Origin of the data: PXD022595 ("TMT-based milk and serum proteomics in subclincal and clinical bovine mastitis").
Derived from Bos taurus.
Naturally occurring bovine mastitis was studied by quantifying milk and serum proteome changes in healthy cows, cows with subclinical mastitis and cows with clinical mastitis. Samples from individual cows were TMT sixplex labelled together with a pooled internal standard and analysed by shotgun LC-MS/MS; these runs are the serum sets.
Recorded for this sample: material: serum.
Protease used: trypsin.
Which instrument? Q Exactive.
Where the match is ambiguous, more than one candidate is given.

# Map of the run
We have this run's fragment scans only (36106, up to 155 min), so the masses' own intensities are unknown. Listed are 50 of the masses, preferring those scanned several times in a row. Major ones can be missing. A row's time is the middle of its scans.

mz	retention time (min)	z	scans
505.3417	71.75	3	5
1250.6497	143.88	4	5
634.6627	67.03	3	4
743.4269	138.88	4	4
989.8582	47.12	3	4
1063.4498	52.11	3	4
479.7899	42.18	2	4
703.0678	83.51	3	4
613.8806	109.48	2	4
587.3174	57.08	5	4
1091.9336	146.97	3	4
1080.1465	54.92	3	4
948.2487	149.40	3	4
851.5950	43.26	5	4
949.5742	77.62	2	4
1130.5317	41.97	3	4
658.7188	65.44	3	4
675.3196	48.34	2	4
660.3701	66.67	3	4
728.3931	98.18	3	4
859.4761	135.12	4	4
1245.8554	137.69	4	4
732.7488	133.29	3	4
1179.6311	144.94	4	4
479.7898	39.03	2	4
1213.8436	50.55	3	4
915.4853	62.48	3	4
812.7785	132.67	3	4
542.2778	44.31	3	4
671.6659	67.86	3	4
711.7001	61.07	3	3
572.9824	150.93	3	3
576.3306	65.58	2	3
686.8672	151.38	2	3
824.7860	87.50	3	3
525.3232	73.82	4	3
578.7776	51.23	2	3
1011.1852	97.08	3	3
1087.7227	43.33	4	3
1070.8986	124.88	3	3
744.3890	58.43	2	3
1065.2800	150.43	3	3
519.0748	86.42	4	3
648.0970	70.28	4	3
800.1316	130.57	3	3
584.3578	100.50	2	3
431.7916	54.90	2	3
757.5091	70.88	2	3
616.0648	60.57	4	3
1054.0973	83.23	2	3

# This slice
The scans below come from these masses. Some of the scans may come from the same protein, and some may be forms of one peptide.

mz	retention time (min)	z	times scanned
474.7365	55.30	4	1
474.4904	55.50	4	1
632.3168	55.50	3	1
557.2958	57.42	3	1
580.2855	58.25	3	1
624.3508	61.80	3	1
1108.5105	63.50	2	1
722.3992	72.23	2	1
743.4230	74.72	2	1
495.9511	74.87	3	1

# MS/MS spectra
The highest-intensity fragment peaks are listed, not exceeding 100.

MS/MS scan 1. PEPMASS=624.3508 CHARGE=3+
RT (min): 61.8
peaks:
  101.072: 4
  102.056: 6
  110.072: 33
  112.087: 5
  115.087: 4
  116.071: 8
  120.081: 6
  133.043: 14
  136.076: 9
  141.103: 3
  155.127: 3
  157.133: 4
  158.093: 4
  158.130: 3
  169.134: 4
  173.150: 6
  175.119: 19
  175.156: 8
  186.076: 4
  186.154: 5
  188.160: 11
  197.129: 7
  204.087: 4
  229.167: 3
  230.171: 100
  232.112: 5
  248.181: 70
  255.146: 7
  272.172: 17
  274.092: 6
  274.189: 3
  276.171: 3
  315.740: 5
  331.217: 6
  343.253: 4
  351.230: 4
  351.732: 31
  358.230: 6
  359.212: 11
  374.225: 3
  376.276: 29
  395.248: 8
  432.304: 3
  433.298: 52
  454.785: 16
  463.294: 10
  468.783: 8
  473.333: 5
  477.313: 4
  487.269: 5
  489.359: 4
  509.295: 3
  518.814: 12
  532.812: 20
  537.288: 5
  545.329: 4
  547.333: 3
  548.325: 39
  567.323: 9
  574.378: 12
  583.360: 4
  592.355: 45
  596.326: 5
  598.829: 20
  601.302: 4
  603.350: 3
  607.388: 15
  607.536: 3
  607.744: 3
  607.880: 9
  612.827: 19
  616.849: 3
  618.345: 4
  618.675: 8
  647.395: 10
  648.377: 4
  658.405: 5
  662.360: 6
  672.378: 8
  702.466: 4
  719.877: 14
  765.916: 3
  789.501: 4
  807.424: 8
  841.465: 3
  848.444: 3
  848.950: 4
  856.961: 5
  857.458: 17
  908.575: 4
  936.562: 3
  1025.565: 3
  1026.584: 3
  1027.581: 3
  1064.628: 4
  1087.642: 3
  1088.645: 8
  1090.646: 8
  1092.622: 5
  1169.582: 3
Assigned peaks: 376.276 [y(1) +K(+229.16)], 433.298 [y(2) +G], 548.325 [y(3) +N(+0.98)], 647.395 [y(4) +V], 807.424 [y(5) +C(+57.02)], 1169.582 [y(8) +SFQ], 351.732 [b(2) 2+ +(+229.16)-K(+229.16)D], 395.248 [b(3) 2+ +S], 936.562 [b(4) +F], 468.783 [b(4) 2+], 532.812 [b(5) 2+ +Q], 612.827 [b(6) 2+ +C(+57.02)], 662.360 [b(7) 2+ +V], 719.877 [b(8) 2+ +N(+0.98)], 618.345 [prec-H2O 3+], 618.675 [prec-NH3 3+], 101.072 [imm(Q)], 120.081 [imm(F)], 133.043 [imm(C(cam))], 230.171 [tag ion]
Shortlist:
- (+229.16)-K(+229.16)DSFQC(+57.02)VN(+0.98)GK(+229.16), probability 99%

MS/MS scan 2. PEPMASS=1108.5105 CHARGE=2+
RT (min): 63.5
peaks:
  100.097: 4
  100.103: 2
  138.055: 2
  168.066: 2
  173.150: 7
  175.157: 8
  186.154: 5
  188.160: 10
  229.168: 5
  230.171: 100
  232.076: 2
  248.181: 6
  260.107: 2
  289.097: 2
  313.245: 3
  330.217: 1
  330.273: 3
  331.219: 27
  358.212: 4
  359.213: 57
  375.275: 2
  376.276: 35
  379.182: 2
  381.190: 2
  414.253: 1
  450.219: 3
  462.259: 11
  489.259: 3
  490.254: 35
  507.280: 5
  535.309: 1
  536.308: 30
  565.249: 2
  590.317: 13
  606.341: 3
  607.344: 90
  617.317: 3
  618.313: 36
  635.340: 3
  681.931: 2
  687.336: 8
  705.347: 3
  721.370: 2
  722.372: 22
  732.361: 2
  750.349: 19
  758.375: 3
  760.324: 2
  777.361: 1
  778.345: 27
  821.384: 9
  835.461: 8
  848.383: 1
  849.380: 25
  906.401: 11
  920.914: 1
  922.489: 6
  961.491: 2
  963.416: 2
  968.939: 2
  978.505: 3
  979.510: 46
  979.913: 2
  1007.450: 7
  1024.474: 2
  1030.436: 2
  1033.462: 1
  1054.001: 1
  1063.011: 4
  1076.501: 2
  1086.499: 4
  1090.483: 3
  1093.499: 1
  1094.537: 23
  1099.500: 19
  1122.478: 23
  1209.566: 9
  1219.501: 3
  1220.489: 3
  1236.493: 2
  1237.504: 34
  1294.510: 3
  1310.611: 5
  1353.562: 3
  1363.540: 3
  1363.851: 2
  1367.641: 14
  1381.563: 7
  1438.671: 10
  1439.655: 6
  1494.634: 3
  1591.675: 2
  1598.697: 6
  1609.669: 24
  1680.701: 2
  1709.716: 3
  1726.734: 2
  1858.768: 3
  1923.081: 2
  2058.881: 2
Assigned peaks: 376.276 [y(1) +K(+229.16)], 536.308 [y(2) +C(+57.02)], 607.344 [y(3) +A], 722.372 [y(4) +D], 835.461 [y(5) +I], 922.489 [y(6) +S], 979.510 [y(7) +G], 1094.537 [y(8) +D], 1209.566 [y(9) +D], 1310.611 [y(10) +T], 1367.641 [y(11) +G], 1438.671 [y(12) +A], 1598.697 [y(13) +C(+57.02)], 359.213 [b(1) +(+229.16)-E], 490.254 [b(2) +M], 618.313 [b(3) +Q], 778.345 [b(4) +C(+57.02)], 849.380 [b(5) +A], 906.401 [b(6) +G], 1007.450 [b(7) +T], 1122.478 [b(8) +D], 1237.504 [b(9) +D], 1381.563 [b(11) +GS], 1494.634 [b(12) +I], 1609.669 [b(13) +D], 1680.701 [b(14) +A], 705.347 [y(4)-NH3], 961.491 [y(7)-H2O], 1219.501 [b(9)-H2O], 1220.489 [b(9)-NH3], 1363.540 [b(11)-H2O], 331.219 [a(1)], 462.259 [a(2)], 590.317 [a(3)], 750.349 [a(4)], 821.384 [a(5)], 1353.562 [a(11)], 1099.500 [prec-H2O 2+], 232.076 [C(+57.02)A internal], 260.107 [MQ internal], 289.097 [QC(+57.02) internal], 230.171 [tag ion]
Shortlist:
- (+229.16)-EMQC(+57.02)AGTDDGSIDAC(+57.02)K(+229.16), probability 99%

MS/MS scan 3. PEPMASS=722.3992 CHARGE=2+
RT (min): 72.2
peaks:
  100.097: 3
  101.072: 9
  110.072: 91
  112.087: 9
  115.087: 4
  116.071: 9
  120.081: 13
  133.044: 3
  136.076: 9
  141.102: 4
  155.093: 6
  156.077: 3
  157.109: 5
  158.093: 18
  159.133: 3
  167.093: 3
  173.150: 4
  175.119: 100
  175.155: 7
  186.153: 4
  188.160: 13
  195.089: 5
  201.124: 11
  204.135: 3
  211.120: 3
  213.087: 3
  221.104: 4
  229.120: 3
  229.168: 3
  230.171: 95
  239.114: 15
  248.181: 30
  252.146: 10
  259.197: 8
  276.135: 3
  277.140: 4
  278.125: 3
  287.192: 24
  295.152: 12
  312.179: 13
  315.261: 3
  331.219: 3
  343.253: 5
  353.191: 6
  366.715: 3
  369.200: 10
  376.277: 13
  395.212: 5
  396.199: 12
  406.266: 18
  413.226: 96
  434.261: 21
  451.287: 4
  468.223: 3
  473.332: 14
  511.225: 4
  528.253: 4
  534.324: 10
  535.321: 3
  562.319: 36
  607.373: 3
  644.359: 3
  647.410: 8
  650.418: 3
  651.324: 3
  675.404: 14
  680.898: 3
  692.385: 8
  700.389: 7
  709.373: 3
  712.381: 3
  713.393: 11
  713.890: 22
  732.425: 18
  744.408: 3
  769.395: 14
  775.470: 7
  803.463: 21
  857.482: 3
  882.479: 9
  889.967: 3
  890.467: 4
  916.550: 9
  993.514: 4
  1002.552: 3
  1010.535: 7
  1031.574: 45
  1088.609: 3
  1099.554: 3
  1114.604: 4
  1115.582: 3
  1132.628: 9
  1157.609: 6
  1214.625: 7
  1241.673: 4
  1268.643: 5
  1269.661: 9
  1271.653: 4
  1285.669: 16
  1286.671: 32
Assigned peaks: 175.119 [y(1) +R], 312.179 [y(2) +H], 413.226 [y(3) +T], 528.253 [y(4) +D], 712.381 [y(6) +AL], 769.395 [y(7) +G], 882.479 [y(8) +L], 1010.535 [y(9) +Q], 1157.609 [y(10) +F], 287.192 [b(1) +(+229.16)-G], 434.261 [b(2) +F], 562.319 [b(3) +Q], 675.404 [b(4) +L], 732.425 [b(5) +G], 803.463 [b(6) +A], 916.550 [b(7) +L], 1031.574 [b(8) +D], 1132.628 [b(9) +T], 157.109 [y(1)-H2O], 158.093 [y(1)-NH3], 295.152 [y(2)-NH3], 395.212 [y(3)-H2O], 396.199 [y(3)-NH3], 511.225 [y(4)-NH3], 993.514 [y(9)-NH3], 1114.604 [b(9)-H2O], 259.197 [a(1)], 406.266 [a(2)], 534.324 [a(3)], 647.410 [a(4)], 775.470 [a(6)], 713.393 [prec-H2O 2+], 713.890 [prec-NH3 2+], 201.124 [LD-CO internal], 211.120 [TH-CO internal], 221.104 [TH-H2O internal], 229.120 [LD internal], 239.114 [TH internal], 276.135 [FQ internal], 101.072 [imm(Q)], 110.072 [imm(H)], 112.087 [imm(R-NH3)], 120.081 [imm(F)], 230.171 [tag ion]
Shortlist:
- (+229.16)-GFQLGALDTHR, probability 99%

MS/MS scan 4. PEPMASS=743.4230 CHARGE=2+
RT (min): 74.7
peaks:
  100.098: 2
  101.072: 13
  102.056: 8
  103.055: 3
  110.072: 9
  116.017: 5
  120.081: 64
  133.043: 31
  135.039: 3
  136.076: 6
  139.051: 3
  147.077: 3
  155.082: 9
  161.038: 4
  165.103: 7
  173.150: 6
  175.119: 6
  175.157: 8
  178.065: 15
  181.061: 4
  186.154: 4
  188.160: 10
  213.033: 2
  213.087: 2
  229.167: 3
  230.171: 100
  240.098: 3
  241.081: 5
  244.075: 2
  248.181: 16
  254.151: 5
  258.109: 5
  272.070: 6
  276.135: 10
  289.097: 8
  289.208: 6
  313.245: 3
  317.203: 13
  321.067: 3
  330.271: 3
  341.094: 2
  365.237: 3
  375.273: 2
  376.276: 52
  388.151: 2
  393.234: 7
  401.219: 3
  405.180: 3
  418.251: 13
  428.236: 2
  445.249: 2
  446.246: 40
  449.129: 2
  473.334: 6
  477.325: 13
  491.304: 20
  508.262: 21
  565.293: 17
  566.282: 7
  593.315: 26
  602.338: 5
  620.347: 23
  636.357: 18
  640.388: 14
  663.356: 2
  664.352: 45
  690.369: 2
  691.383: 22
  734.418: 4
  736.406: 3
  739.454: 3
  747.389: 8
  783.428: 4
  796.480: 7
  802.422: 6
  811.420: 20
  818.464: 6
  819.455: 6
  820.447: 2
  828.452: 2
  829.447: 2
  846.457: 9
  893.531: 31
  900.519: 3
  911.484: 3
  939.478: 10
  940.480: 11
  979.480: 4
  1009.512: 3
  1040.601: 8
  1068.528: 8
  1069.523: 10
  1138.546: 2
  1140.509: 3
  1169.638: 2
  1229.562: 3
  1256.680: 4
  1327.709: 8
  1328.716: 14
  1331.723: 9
Assigned peaks: 376.276 [y(1) +K(+229.16)], 477.325 [y(2) +T], 640.388 [y(3) +Y], 739.454 [y(4) +V], 796.480 [y(5) +G], 893.531 [y(6) +P], 1040.601 [y(7) +F], 1169.638 [y(8) +E], 317.203 [b(1) +(+229.16)-S], 446.246 [b(2) +E], 593.315 [b(3) +F], 690.369 [b(4) +P], 747.389 [b(5) +G], 846.457 [b(6) +V], 1009.512 [b(7) +Y], 428.236 [b(2)-H2O], 828.452 [b(6)-H2O], 289.208 [a(1)], 418.251 [a(2)], 818.464 [a(6)], 734.418 [prec-H2O 2+], 254.151 [PGV internal], 401.219 [FPGV internal], 102.056 [imm(E)], 120.081 [imm(F)], 136.076 [imm(Y)], 230.171 [tag ion]
Shortlist:
- (+229.16)-SEFPGVYTK(+229.16), probability 99%

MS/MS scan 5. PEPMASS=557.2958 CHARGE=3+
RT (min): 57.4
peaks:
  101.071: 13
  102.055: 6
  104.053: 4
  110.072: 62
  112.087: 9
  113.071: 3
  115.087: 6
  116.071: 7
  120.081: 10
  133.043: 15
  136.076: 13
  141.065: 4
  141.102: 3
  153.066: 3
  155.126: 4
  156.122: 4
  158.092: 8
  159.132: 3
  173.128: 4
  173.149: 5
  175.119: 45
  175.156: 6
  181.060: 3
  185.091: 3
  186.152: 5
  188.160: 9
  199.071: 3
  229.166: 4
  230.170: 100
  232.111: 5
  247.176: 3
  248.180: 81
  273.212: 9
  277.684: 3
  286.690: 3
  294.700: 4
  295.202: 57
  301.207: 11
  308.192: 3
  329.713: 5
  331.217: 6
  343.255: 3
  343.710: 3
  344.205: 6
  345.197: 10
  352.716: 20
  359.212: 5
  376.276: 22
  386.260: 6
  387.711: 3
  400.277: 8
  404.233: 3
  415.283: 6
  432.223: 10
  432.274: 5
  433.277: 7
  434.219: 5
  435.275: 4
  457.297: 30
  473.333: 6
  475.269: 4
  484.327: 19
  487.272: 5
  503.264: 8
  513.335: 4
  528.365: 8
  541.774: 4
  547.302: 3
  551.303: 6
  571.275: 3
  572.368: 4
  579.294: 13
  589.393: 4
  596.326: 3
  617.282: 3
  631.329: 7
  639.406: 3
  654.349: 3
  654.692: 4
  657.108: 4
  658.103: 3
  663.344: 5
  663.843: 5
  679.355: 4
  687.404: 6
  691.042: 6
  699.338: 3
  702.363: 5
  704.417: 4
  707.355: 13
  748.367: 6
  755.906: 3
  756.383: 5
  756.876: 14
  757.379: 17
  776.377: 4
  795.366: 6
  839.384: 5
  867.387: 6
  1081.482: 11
Assigned peaks: 175.119 [y(1) +R], 589.393 [y(3) +GK(+229.16)], 295.202 [y(3) 2+], 704.417 [y(4) +N(+0.98)], 352.716 [y(4) 2+], 663.344 [y(9) 2+], 345.197 [b(1) +(+229.16)-D], 432.223 [b(2) +S], 579.294 [b(3) +F], 707.355 [b(4) +Q], 867.387 [b(5) +C(+57.02)], 1081.482 [b(7) +VN(+0.98)], 158.092 [y(1)-NH3], 572.368 [y(3)-NH3], 286.690 [y(3)-NH3 2+], 687.404 [y(4)-NH3], 344.205 [y(4)-NH3 2+], 404.233 [a(2)], 101.071 [imm(Q)], 112.087 [imm(R-NH3)], 120.081 [imm(F)], 133.043 [imm(C(cam))], 230.170 [tag ion], 663.843 [y(9) 2+ isotope]
Shortlist:
- (+229.16)-DSFQC(+57.02)VN(+0.98)GK(+229.16)R, probability 99%

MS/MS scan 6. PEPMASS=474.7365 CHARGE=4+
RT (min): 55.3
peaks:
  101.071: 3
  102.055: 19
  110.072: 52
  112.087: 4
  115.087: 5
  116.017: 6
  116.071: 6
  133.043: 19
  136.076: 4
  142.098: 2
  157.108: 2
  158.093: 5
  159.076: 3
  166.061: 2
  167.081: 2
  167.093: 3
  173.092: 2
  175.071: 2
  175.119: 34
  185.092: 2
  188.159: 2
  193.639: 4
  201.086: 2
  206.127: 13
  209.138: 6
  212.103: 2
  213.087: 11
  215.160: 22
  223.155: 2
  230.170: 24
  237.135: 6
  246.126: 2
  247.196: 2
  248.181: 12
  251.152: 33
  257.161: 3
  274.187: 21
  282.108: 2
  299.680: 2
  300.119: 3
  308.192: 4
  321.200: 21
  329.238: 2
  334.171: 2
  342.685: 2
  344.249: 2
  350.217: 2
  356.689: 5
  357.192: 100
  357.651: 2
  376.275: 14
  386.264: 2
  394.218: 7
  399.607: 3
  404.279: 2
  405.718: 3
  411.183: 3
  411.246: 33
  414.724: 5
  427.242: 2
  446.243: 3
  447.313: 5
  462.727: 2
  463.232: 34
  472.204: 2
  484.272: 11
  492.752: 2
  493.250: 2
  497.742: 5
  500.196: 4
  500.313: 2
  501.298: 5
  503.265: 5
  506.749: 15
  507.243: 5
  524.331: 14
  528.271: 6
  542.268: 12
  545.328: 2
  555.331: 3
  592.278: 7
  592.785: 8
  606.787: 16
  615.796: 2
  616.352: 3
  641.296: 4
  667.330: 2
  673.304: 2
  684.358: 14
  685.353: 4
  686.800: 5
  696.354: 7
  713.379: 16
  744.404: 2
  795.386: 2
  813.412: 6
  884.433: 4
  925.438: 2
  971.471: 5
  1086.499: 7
Assigned peaks: 175.119 [y(1) +R], 274.187 [y(2) +V], 411.246 [y(3) +H], 206.127 [y(3) 2+], 524.331 [y(4) +L], 684.358 [y(5) +C(+57.02)], 342.685 [y(5) 2+], 884.433 [y(7) +AE], 971.471 [y(8) +S], 1086.499 [y(9) +N(+0.98)], 592.278 [y(10) 2+ +P], 193.639 [b(1) 2+ +(+229.16)-R], 501.298 [b(2) +D], 251.152 [b(2) 2+], 299.680 [b(3) 2+ +P], 713.379 [b(4) +D], 357.192 [b(4) 2+], 405.718 [b(5) 2+ +P], 463.232 [b(6) 2+ +N(+0.98)], 506.749 [b(7) 2+ +S], 542.268 [b(8) 2+ +A], 606.787 [b(9) 2+ +E], 686.800 [b(10) 2+ +C(+57.02)], 157.108 [y(1)-H2O], 158.093 [y(1)-NH3], 257.161 [y(2)-NH3], 394.218 [y(3)-NH3], 667.330 [y(5)-NH3], 334.171 [y(5)-NH3 2+], 795.386 [y(6)-H2O], 484.272 [b(2)-NH3], 696.354 [b(4)-NH3], 497.742 [b(7)-H2O 2+], 159.076 [SA internal], 173.092 [AE-CO internal], 185.092 [DP-CO internal], 201.086 [AE internal], 209.138 [HV-CO internal], 213.087 [DP internal], 237.135 [HV internal], 282.108 [PN(+0.98)S-H2O internal], 300.119 [PN(+0.98)S internal], 350.217 [LHV internal], 411.183 [C(+57.02)LH internal], 500.196 [PN(+0.98)SAE internal], 102.055 [imm(E)], 110.072 [imm(H)], 112.087 [imm(R-NH3)], 133.043 [imm(C(cam))], 230.170 [tag ion], 592.785 [y(10) 2+ isotope]
Shortlist:
- (+229.16)-RDPDPN(+0.98)SAEC(+57.02)LHVR, probability 99%

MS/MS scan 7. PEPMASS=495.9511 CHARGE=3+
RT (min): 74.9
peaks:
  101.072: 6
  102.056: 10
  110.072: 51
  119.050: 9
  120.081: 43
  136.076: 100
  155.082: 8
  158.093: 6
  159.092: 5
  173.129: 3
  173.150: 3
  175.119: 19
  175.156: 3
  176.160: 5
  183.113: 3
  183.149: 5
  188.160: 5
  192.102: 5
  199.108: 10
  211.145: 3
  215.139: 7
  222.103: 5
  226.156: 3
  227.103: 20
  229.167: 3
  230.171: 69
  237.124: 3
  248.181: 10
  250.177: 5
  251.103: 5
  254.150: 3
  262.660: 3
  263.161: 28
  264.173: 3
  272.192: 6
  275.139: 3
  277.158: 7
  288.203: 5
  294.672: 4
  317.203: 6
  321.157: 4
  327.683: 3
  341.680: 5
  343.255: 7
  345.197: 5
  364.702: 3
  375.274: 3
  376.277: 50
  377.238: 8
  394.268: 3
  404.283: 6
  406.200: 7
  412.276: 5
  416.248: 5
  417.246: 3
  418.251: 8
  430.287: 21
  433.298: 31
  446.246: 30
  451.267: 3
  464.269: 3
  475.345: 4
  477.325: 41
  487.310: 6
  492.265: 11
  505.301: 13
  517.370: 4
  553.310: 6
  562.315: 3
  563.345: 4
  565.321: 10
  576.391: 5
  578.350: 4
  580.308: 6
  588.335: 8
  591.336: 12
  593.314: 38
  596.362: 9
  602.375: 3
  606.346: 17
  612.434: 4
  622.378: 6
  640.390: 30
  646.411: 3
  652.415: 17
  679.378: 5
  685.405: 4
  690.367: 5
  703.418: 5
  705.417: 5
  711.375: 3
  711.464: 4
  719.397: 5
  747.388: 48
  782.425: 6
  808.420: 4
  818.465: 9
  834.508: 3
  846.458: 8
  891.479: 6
Same neutral mass as scan 4, at another charge and at about the same time. Recurring here: that scan's b(2), b(3), b(4), b(5), b(6), y(1), y(2) and y(3).
Assigned peaks: 376.277 [y(1) +K(+229.16)], 477.325 [y(2) +T], 640.390 [y(3) +Y], 317.203 [b(1) +(+229.16)-S], 446.246 [b(2) +E], 593.314 [b(3) +F], 690.367 [b(4) +P], 747.388 [b(5) +G], 846.458 [b(6) +V], 622.378 [y(3)-H2O], 418.251 [a(2)], 565.321 [a(3)], 719.397 [a(5)], 818.465 [a(6)], 254.150 [PGV internal], 102.056 [imm(E)], 120.081 [imm(F)], 136.076 [imm(Y)], 230.171 [tag ion]
Shortlist:
- (+229.16)-SEFPGVYTK(+229.16), probability 99%

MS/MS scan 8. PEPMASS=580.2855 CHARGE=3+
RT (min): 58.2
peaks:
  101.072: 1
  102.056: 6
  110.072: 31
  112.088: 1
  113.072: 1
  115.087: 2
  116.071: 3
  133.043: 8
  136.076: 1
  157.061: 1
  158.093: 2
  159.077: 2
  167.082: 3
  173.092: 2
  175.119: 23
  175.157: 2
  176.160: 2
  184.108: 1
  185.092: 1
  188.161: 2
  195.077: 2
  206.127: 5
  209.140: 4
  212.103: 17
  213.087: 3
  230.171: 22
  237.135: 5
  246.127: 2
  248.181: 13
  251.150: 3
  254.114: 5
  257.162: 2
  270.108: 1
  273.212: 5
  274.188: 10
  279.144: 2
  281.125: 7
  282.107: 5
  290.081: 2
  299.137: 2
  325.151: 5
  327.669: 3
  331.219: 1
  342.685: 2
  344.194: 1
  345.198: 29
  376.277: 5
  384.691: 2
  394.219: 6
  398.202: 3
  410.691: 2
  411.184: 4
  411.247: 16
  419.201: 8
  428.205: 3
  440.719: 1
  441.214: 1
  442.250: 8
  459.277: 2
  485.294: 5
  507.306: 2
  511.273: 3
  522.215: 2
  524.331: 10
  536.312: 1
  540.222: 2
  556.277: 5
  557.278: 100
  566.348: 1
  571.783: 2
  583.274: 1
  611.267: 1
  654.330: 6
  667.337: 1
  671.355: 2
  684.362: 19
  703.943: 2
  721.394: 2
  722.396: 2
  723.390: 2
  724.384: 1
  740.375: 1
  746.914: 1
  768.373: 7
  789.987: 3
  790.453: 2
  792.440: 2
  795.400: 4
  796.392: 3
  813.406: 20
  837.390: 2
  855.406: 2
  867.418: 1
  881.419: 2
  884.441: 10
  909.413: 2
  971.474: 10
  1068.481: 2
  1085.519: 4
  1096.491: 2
Compared with scan 6, this peptide measures about 157.08 Da lighter. Shared peaks include scan 6's y(2), y(3), y(3) 2+, y(4), y(5), y(5) 2+, y(7) and y(8).
Assigned peaks: 175.119 [y(1) +R], 274.188 [y(2) +V], 411.247 [y(3) +H], 206.127 [y(3) 2+], 524.331 [y(4) +L], 684.362 [y(5) +C(+57.02)], 342.685 [y(5) 2+], 813.406 [y(6) +E], 884.441 [y(7) +A], 971.474 [y(8) +S], 1085.519 [y(9) +N], 345.198 [b(1) +(+229.16)-D], 442.250 [b(2) +P], 557.278 [b(3) +D], 654.330 [b(4) +P], 768.373 [b(5) +N], 855.406 [b(6) +S], 158.093 [y(1)-NH3], 257.162 [y(2)-NH3], 394.219 [y(3)-NH3], 507.306 [y(4)-NH3], 667.337 [y(5)-NH3], 795.400 [y(6)-H2O], 398.202 [y(6)-H2O 2+], 867.418 [y(7)-NH3], 1068.481 [y(9)-NH3], 583.274 [y(10)-NH3 2+], 837.390 [b(6)-H2O], 909.413 [b(7)-NH3], 740.375 [a(5)], 159.077 [SA internal], 184.108 [PN-CO internal], 185.092 [PD-CO internal], 209.140 [HV-CO internal], 212.103 [PN internal], 213.087 [PD internal], 237.135 [HV internal], 251.150 [LH internal], 281.125 [PNS-H2O internal], 290.081 [EC(+57.02) internal], 299.137 [PNS internal], 411.184 [C(+57.02)LH internal], 540.222 [EC(+57.02)LH internal], 102.056 [imm(E)], 110.072 [imm(H)], 112.088 [imm(R-NH3)], 133.043 [imm(C(cam))], 230.171 [tag ion]
Shortlist:
- (+229.16)-DPDPNSAEC(+57.02)LHVR, probability 99%

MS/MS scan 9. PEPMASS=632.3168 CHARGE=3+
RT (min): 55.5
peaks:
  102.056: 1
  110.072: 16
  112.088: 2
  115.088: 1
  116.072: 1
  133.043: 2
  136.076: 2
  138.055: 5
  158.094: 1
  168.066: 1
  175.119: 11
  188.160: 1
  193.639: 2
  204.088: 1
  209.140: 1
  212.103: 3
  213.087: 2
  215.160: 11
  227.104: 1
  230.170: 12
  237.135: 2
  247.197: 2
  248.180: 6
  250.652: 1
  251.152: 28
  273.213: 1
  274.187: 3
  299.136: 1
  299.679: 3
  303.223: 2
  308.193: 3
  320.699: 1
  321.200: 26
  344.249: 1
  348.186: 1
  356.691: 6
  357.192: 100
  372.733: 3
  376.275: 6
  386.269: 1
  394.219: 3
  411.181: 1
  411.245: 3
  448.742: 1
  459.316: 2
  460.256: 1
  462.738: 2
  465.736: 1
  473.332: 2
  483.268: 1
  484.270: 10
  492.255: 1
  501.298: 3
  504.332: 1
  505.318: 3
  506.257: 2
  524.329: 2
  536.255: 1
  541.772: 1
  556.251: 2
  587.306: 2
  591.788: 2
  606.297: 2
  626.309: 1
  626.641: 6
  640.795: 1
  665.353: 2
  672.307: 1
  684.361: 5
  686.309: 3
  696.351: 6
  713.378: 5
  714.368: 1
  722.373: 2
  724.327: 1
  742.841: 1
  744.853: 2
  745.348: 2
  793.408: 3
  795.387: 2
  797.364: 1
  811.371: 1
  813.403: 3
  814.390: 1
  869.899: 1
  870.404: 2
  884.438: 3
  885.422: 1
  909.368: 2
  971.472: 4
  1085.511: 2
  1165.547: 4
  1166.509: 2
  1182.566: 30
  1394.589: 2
Compared with scan 6, this peptide measures about 0.99 Da lighter. The peaks in common include that scan's b(4) 2+, y(1), y(2), y(3), y(4), y(5), y(7) and y(8). Moved by the same mass, divided by the ion's charge: scan 6's b(6) 2+ to 462.738, b(7) 2+ to 506.257, b(8) 2+ to 541.772, b(9) 2+ to 606.297, b(10) 2+ to 686.309.
Assigned peaks: 175.119 [y(1) +R], 274.187 [y(2) +V], 411.245 [y(3) +H], 524.329 [y(4) +L], 684.361 [y(5) +C(+57.02)], 813.403 [y(6) +E], 884.438 [y(7) +A], 971.472 [y(8) +S], 1085.511 [y(9) +N], 1182.566 [y(10) +P], 591.788 [y(10) 2+], 386.269 [b(1) +(+229.16)-R], 193.639 [b(1) 2+], 501.298 [b(2) +D], 251.152 [b(2) 2+], 299.679 [b(3) 2+ +P], 713.378 [b(4) +D], 357.192 [b(4) 2+], 462.738 [b(6) 2+ +PN], 506.257 [b(7) 2+ +S], 541.772 [b(8) 2+ +A], 606.297 [b(9) 2+ +E], 686.309 [b(10) 2+ +C(+57.02)], 158.094 [y(1)-NH3], 394.219 [y(3)-NH3], 795.387 [y(6)-H2O], 1165.547 [y(10)-NH3], 484.270 [b(2)-NH3], 696.351 [b(4)-NH3], 348.186 [b(4)-H2O 2+], 793.408 [b(5)-NH3], 626.309 [prec-H2O 3+], 626.641 [prec-NH3 3+], 209.140 [HV-CO internal], 212.103 [PN internal], 213.087 [DP internal], 237.135 [HV internal], 299.136 [PNS internal], 411.181 [C(+57.02)LH internal], 102.056 [imm(E)], 110.072 [imm(H)], 133.043 [imm(C(cam))], 230.170 [tag ion]
Shortlist:
- (+229.16)-RDPDPNSAEC(+57.02)LHVR, probability 99%

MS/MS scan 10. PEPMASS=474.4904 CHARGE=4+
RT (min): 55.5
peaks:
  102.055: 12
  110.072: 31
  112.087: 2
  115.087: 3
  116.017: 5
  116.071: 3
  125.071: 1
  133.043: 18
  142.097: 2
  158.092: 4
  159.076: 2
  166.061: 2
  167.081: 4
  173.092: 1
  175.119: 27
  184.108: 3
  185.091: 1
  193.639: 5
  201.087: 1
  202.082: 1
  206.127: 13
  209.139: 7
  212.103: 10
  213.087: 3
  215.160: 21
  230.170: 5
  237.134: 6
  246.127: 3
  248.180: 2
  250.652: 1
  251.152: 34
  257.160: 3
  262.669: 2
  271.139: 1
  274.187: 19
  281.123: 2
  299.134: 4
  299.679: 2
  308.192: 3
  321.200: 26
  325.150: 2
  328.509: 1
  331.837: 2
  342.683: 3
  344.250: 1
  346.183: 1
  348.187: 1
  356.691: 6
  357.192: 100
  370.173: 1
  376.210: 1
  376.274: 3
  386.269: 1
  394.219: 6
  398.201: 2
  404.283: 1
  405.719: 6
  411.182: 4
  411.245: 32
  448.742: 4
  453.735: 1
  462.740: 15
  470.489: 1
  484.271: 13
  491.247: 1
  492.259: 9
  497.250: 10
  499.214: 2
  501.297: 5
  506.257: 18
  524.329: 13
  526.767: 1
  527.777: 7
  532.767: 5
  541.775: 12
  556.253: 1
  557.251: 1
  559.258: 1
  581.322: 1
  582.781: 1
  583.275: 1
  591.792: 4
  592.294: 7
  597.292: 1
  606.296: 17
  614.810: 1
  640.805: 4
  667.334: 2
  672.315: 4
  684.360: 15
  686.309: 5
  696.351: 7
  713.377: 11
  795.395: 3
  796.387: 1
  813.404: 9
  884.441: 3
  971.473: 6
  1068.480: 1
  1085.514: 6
The same neutral mass as scan 9, at another charge and at about the same time. The peaks in common include that scan's y(3), y(4), y(5), y(6), y(7), y(8), y(9) and y(10) 2+.
Assigned peaks: 175.119 [y(1) +R], 274.187 [y(2) +V], 411.245 [y(3) +H], 206.127 [y(3) 2+], 524.329 [y(4) +L], 262.669 [y(4) 2+], 684.360 [y(5) +C(+57.02)], 342.683 [y(5) 2+], 813.404 [y(6) +E], 884.441 [y(7) +A], 971.473 [y(8) +S], 1085.514 [y(9) +N], 591.792 [y(10) 2+ +P], 386.269 [b(1) +(+229.16)-R], 193.639 [b(1) 2+], 501.297 [b(2) +D], 251.152 [b(2) 2+], 299.679 [b(3) 2+ +P], 713.377 [b(4) +D], 357.192 [b(4) 2+], 405.719 [b(5) 2+ +P], 462.740 [b(6) 2+ +N], 506.257 [b(7) 2+ +S], 541.775 [b(8) 2+ +A], 606.296 [b(9) 2+ +E], 686.309 [b(10) 2+ +C(+57.02)], 158.092 [y(1)-NH3], 257.160 [y(2)-NH3], 394.219 [y(3)-NH3], 667.334 [y(5)-NH3], 795.395 [y(6)-H2O], 398.201 [y(6)-H2O 2+], 1068.480 [y(9)-NH3], 582.781 [y(10)-H2O 2+], 583.275 [y(10)-NH3 2+], 484.271 [b(2)-NH3], 581.322 [b(3)-NH3], 696.351 [b(4)-NH3], 348.187 [b(4)-H2O 2+], 453.735 [b(6)-H2O 2+], 497.250 [b(7)-H2O 2+], 532.767 [b(8)-H2O 2+], 597.292 [b(9)-H2O 2+], 159.076 [SA internal], 173.092 [AE-CO internal], 184.108 [PN-CO internal], 185.091 [DP-CO internal], 201.087 [AE internal], 202.082 [NS internal], 209.139 [HV-CO internal], 212.103 [PN internal], 213.087 [DP internal], 237.134 [HV internal], 281.123 [PNS-H2O internal], 299.134 [PNS internal], 370.173 [PNSA internal], 411.182 [C(+57.02)LH internal], 499.214 [PNSAE internal], 102.055 [imm(E)], 110.072 [imm(H)], 112.087 [imm(R-NH3)], 133.043 [imm(C(cam))], 230.170 [tag ion]
Shortlist:
- (+229.16)-RDPDPNSAEC(+57.02)LHVR, probability 99%

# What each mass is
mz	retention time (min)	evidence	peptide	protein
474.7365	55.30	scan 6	(+229.16)-RDPDPN(+0.98)SAEC(+57.02)LHVR	CFI
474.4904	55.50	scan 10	(+229.16)-RDPDPNSAEC(+57.02)LHVR	CFI
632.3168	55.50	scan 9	(+229.16)-RDPDPNSAEC(+57.02)LHVR	CFI
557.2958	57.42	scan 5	(+229.16)-DSFQC(+57.02)VN(+0.98)GK(+229.16)R	CFI
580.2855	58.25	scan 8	(+229.16)-DPDPNSAEC(+57.02)LHVR	CFI
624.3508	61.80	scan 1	(+229.16)-K(+229.16)DSFQC(+57.02)VN(+0.98)GK(+229.16)	CFI
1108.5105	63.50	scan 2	(+229.16)-EMQC(+57.02)AGTDDGSIDAC(+57.02)K(+229.16)	CFI
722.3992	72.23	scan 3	(+229.16)-GFQLGALDTHR	CFI
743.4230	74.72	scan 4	(+229.16)-SEFPGVYTK(+229.16)	CFI
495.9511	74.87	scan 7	(+229.16)-SEFPGVYTK(+229.16)	CFI

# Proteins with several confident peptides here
- Scans 1, 2, 3, 4, 5, 6, 7, 8, 9 and 10: 7 peptides of Complement factor I (CFI, A0A3Q1MIF4). These scans cover residues 197-221, 259-269, 542-557 and 588-596 of its 618 residues.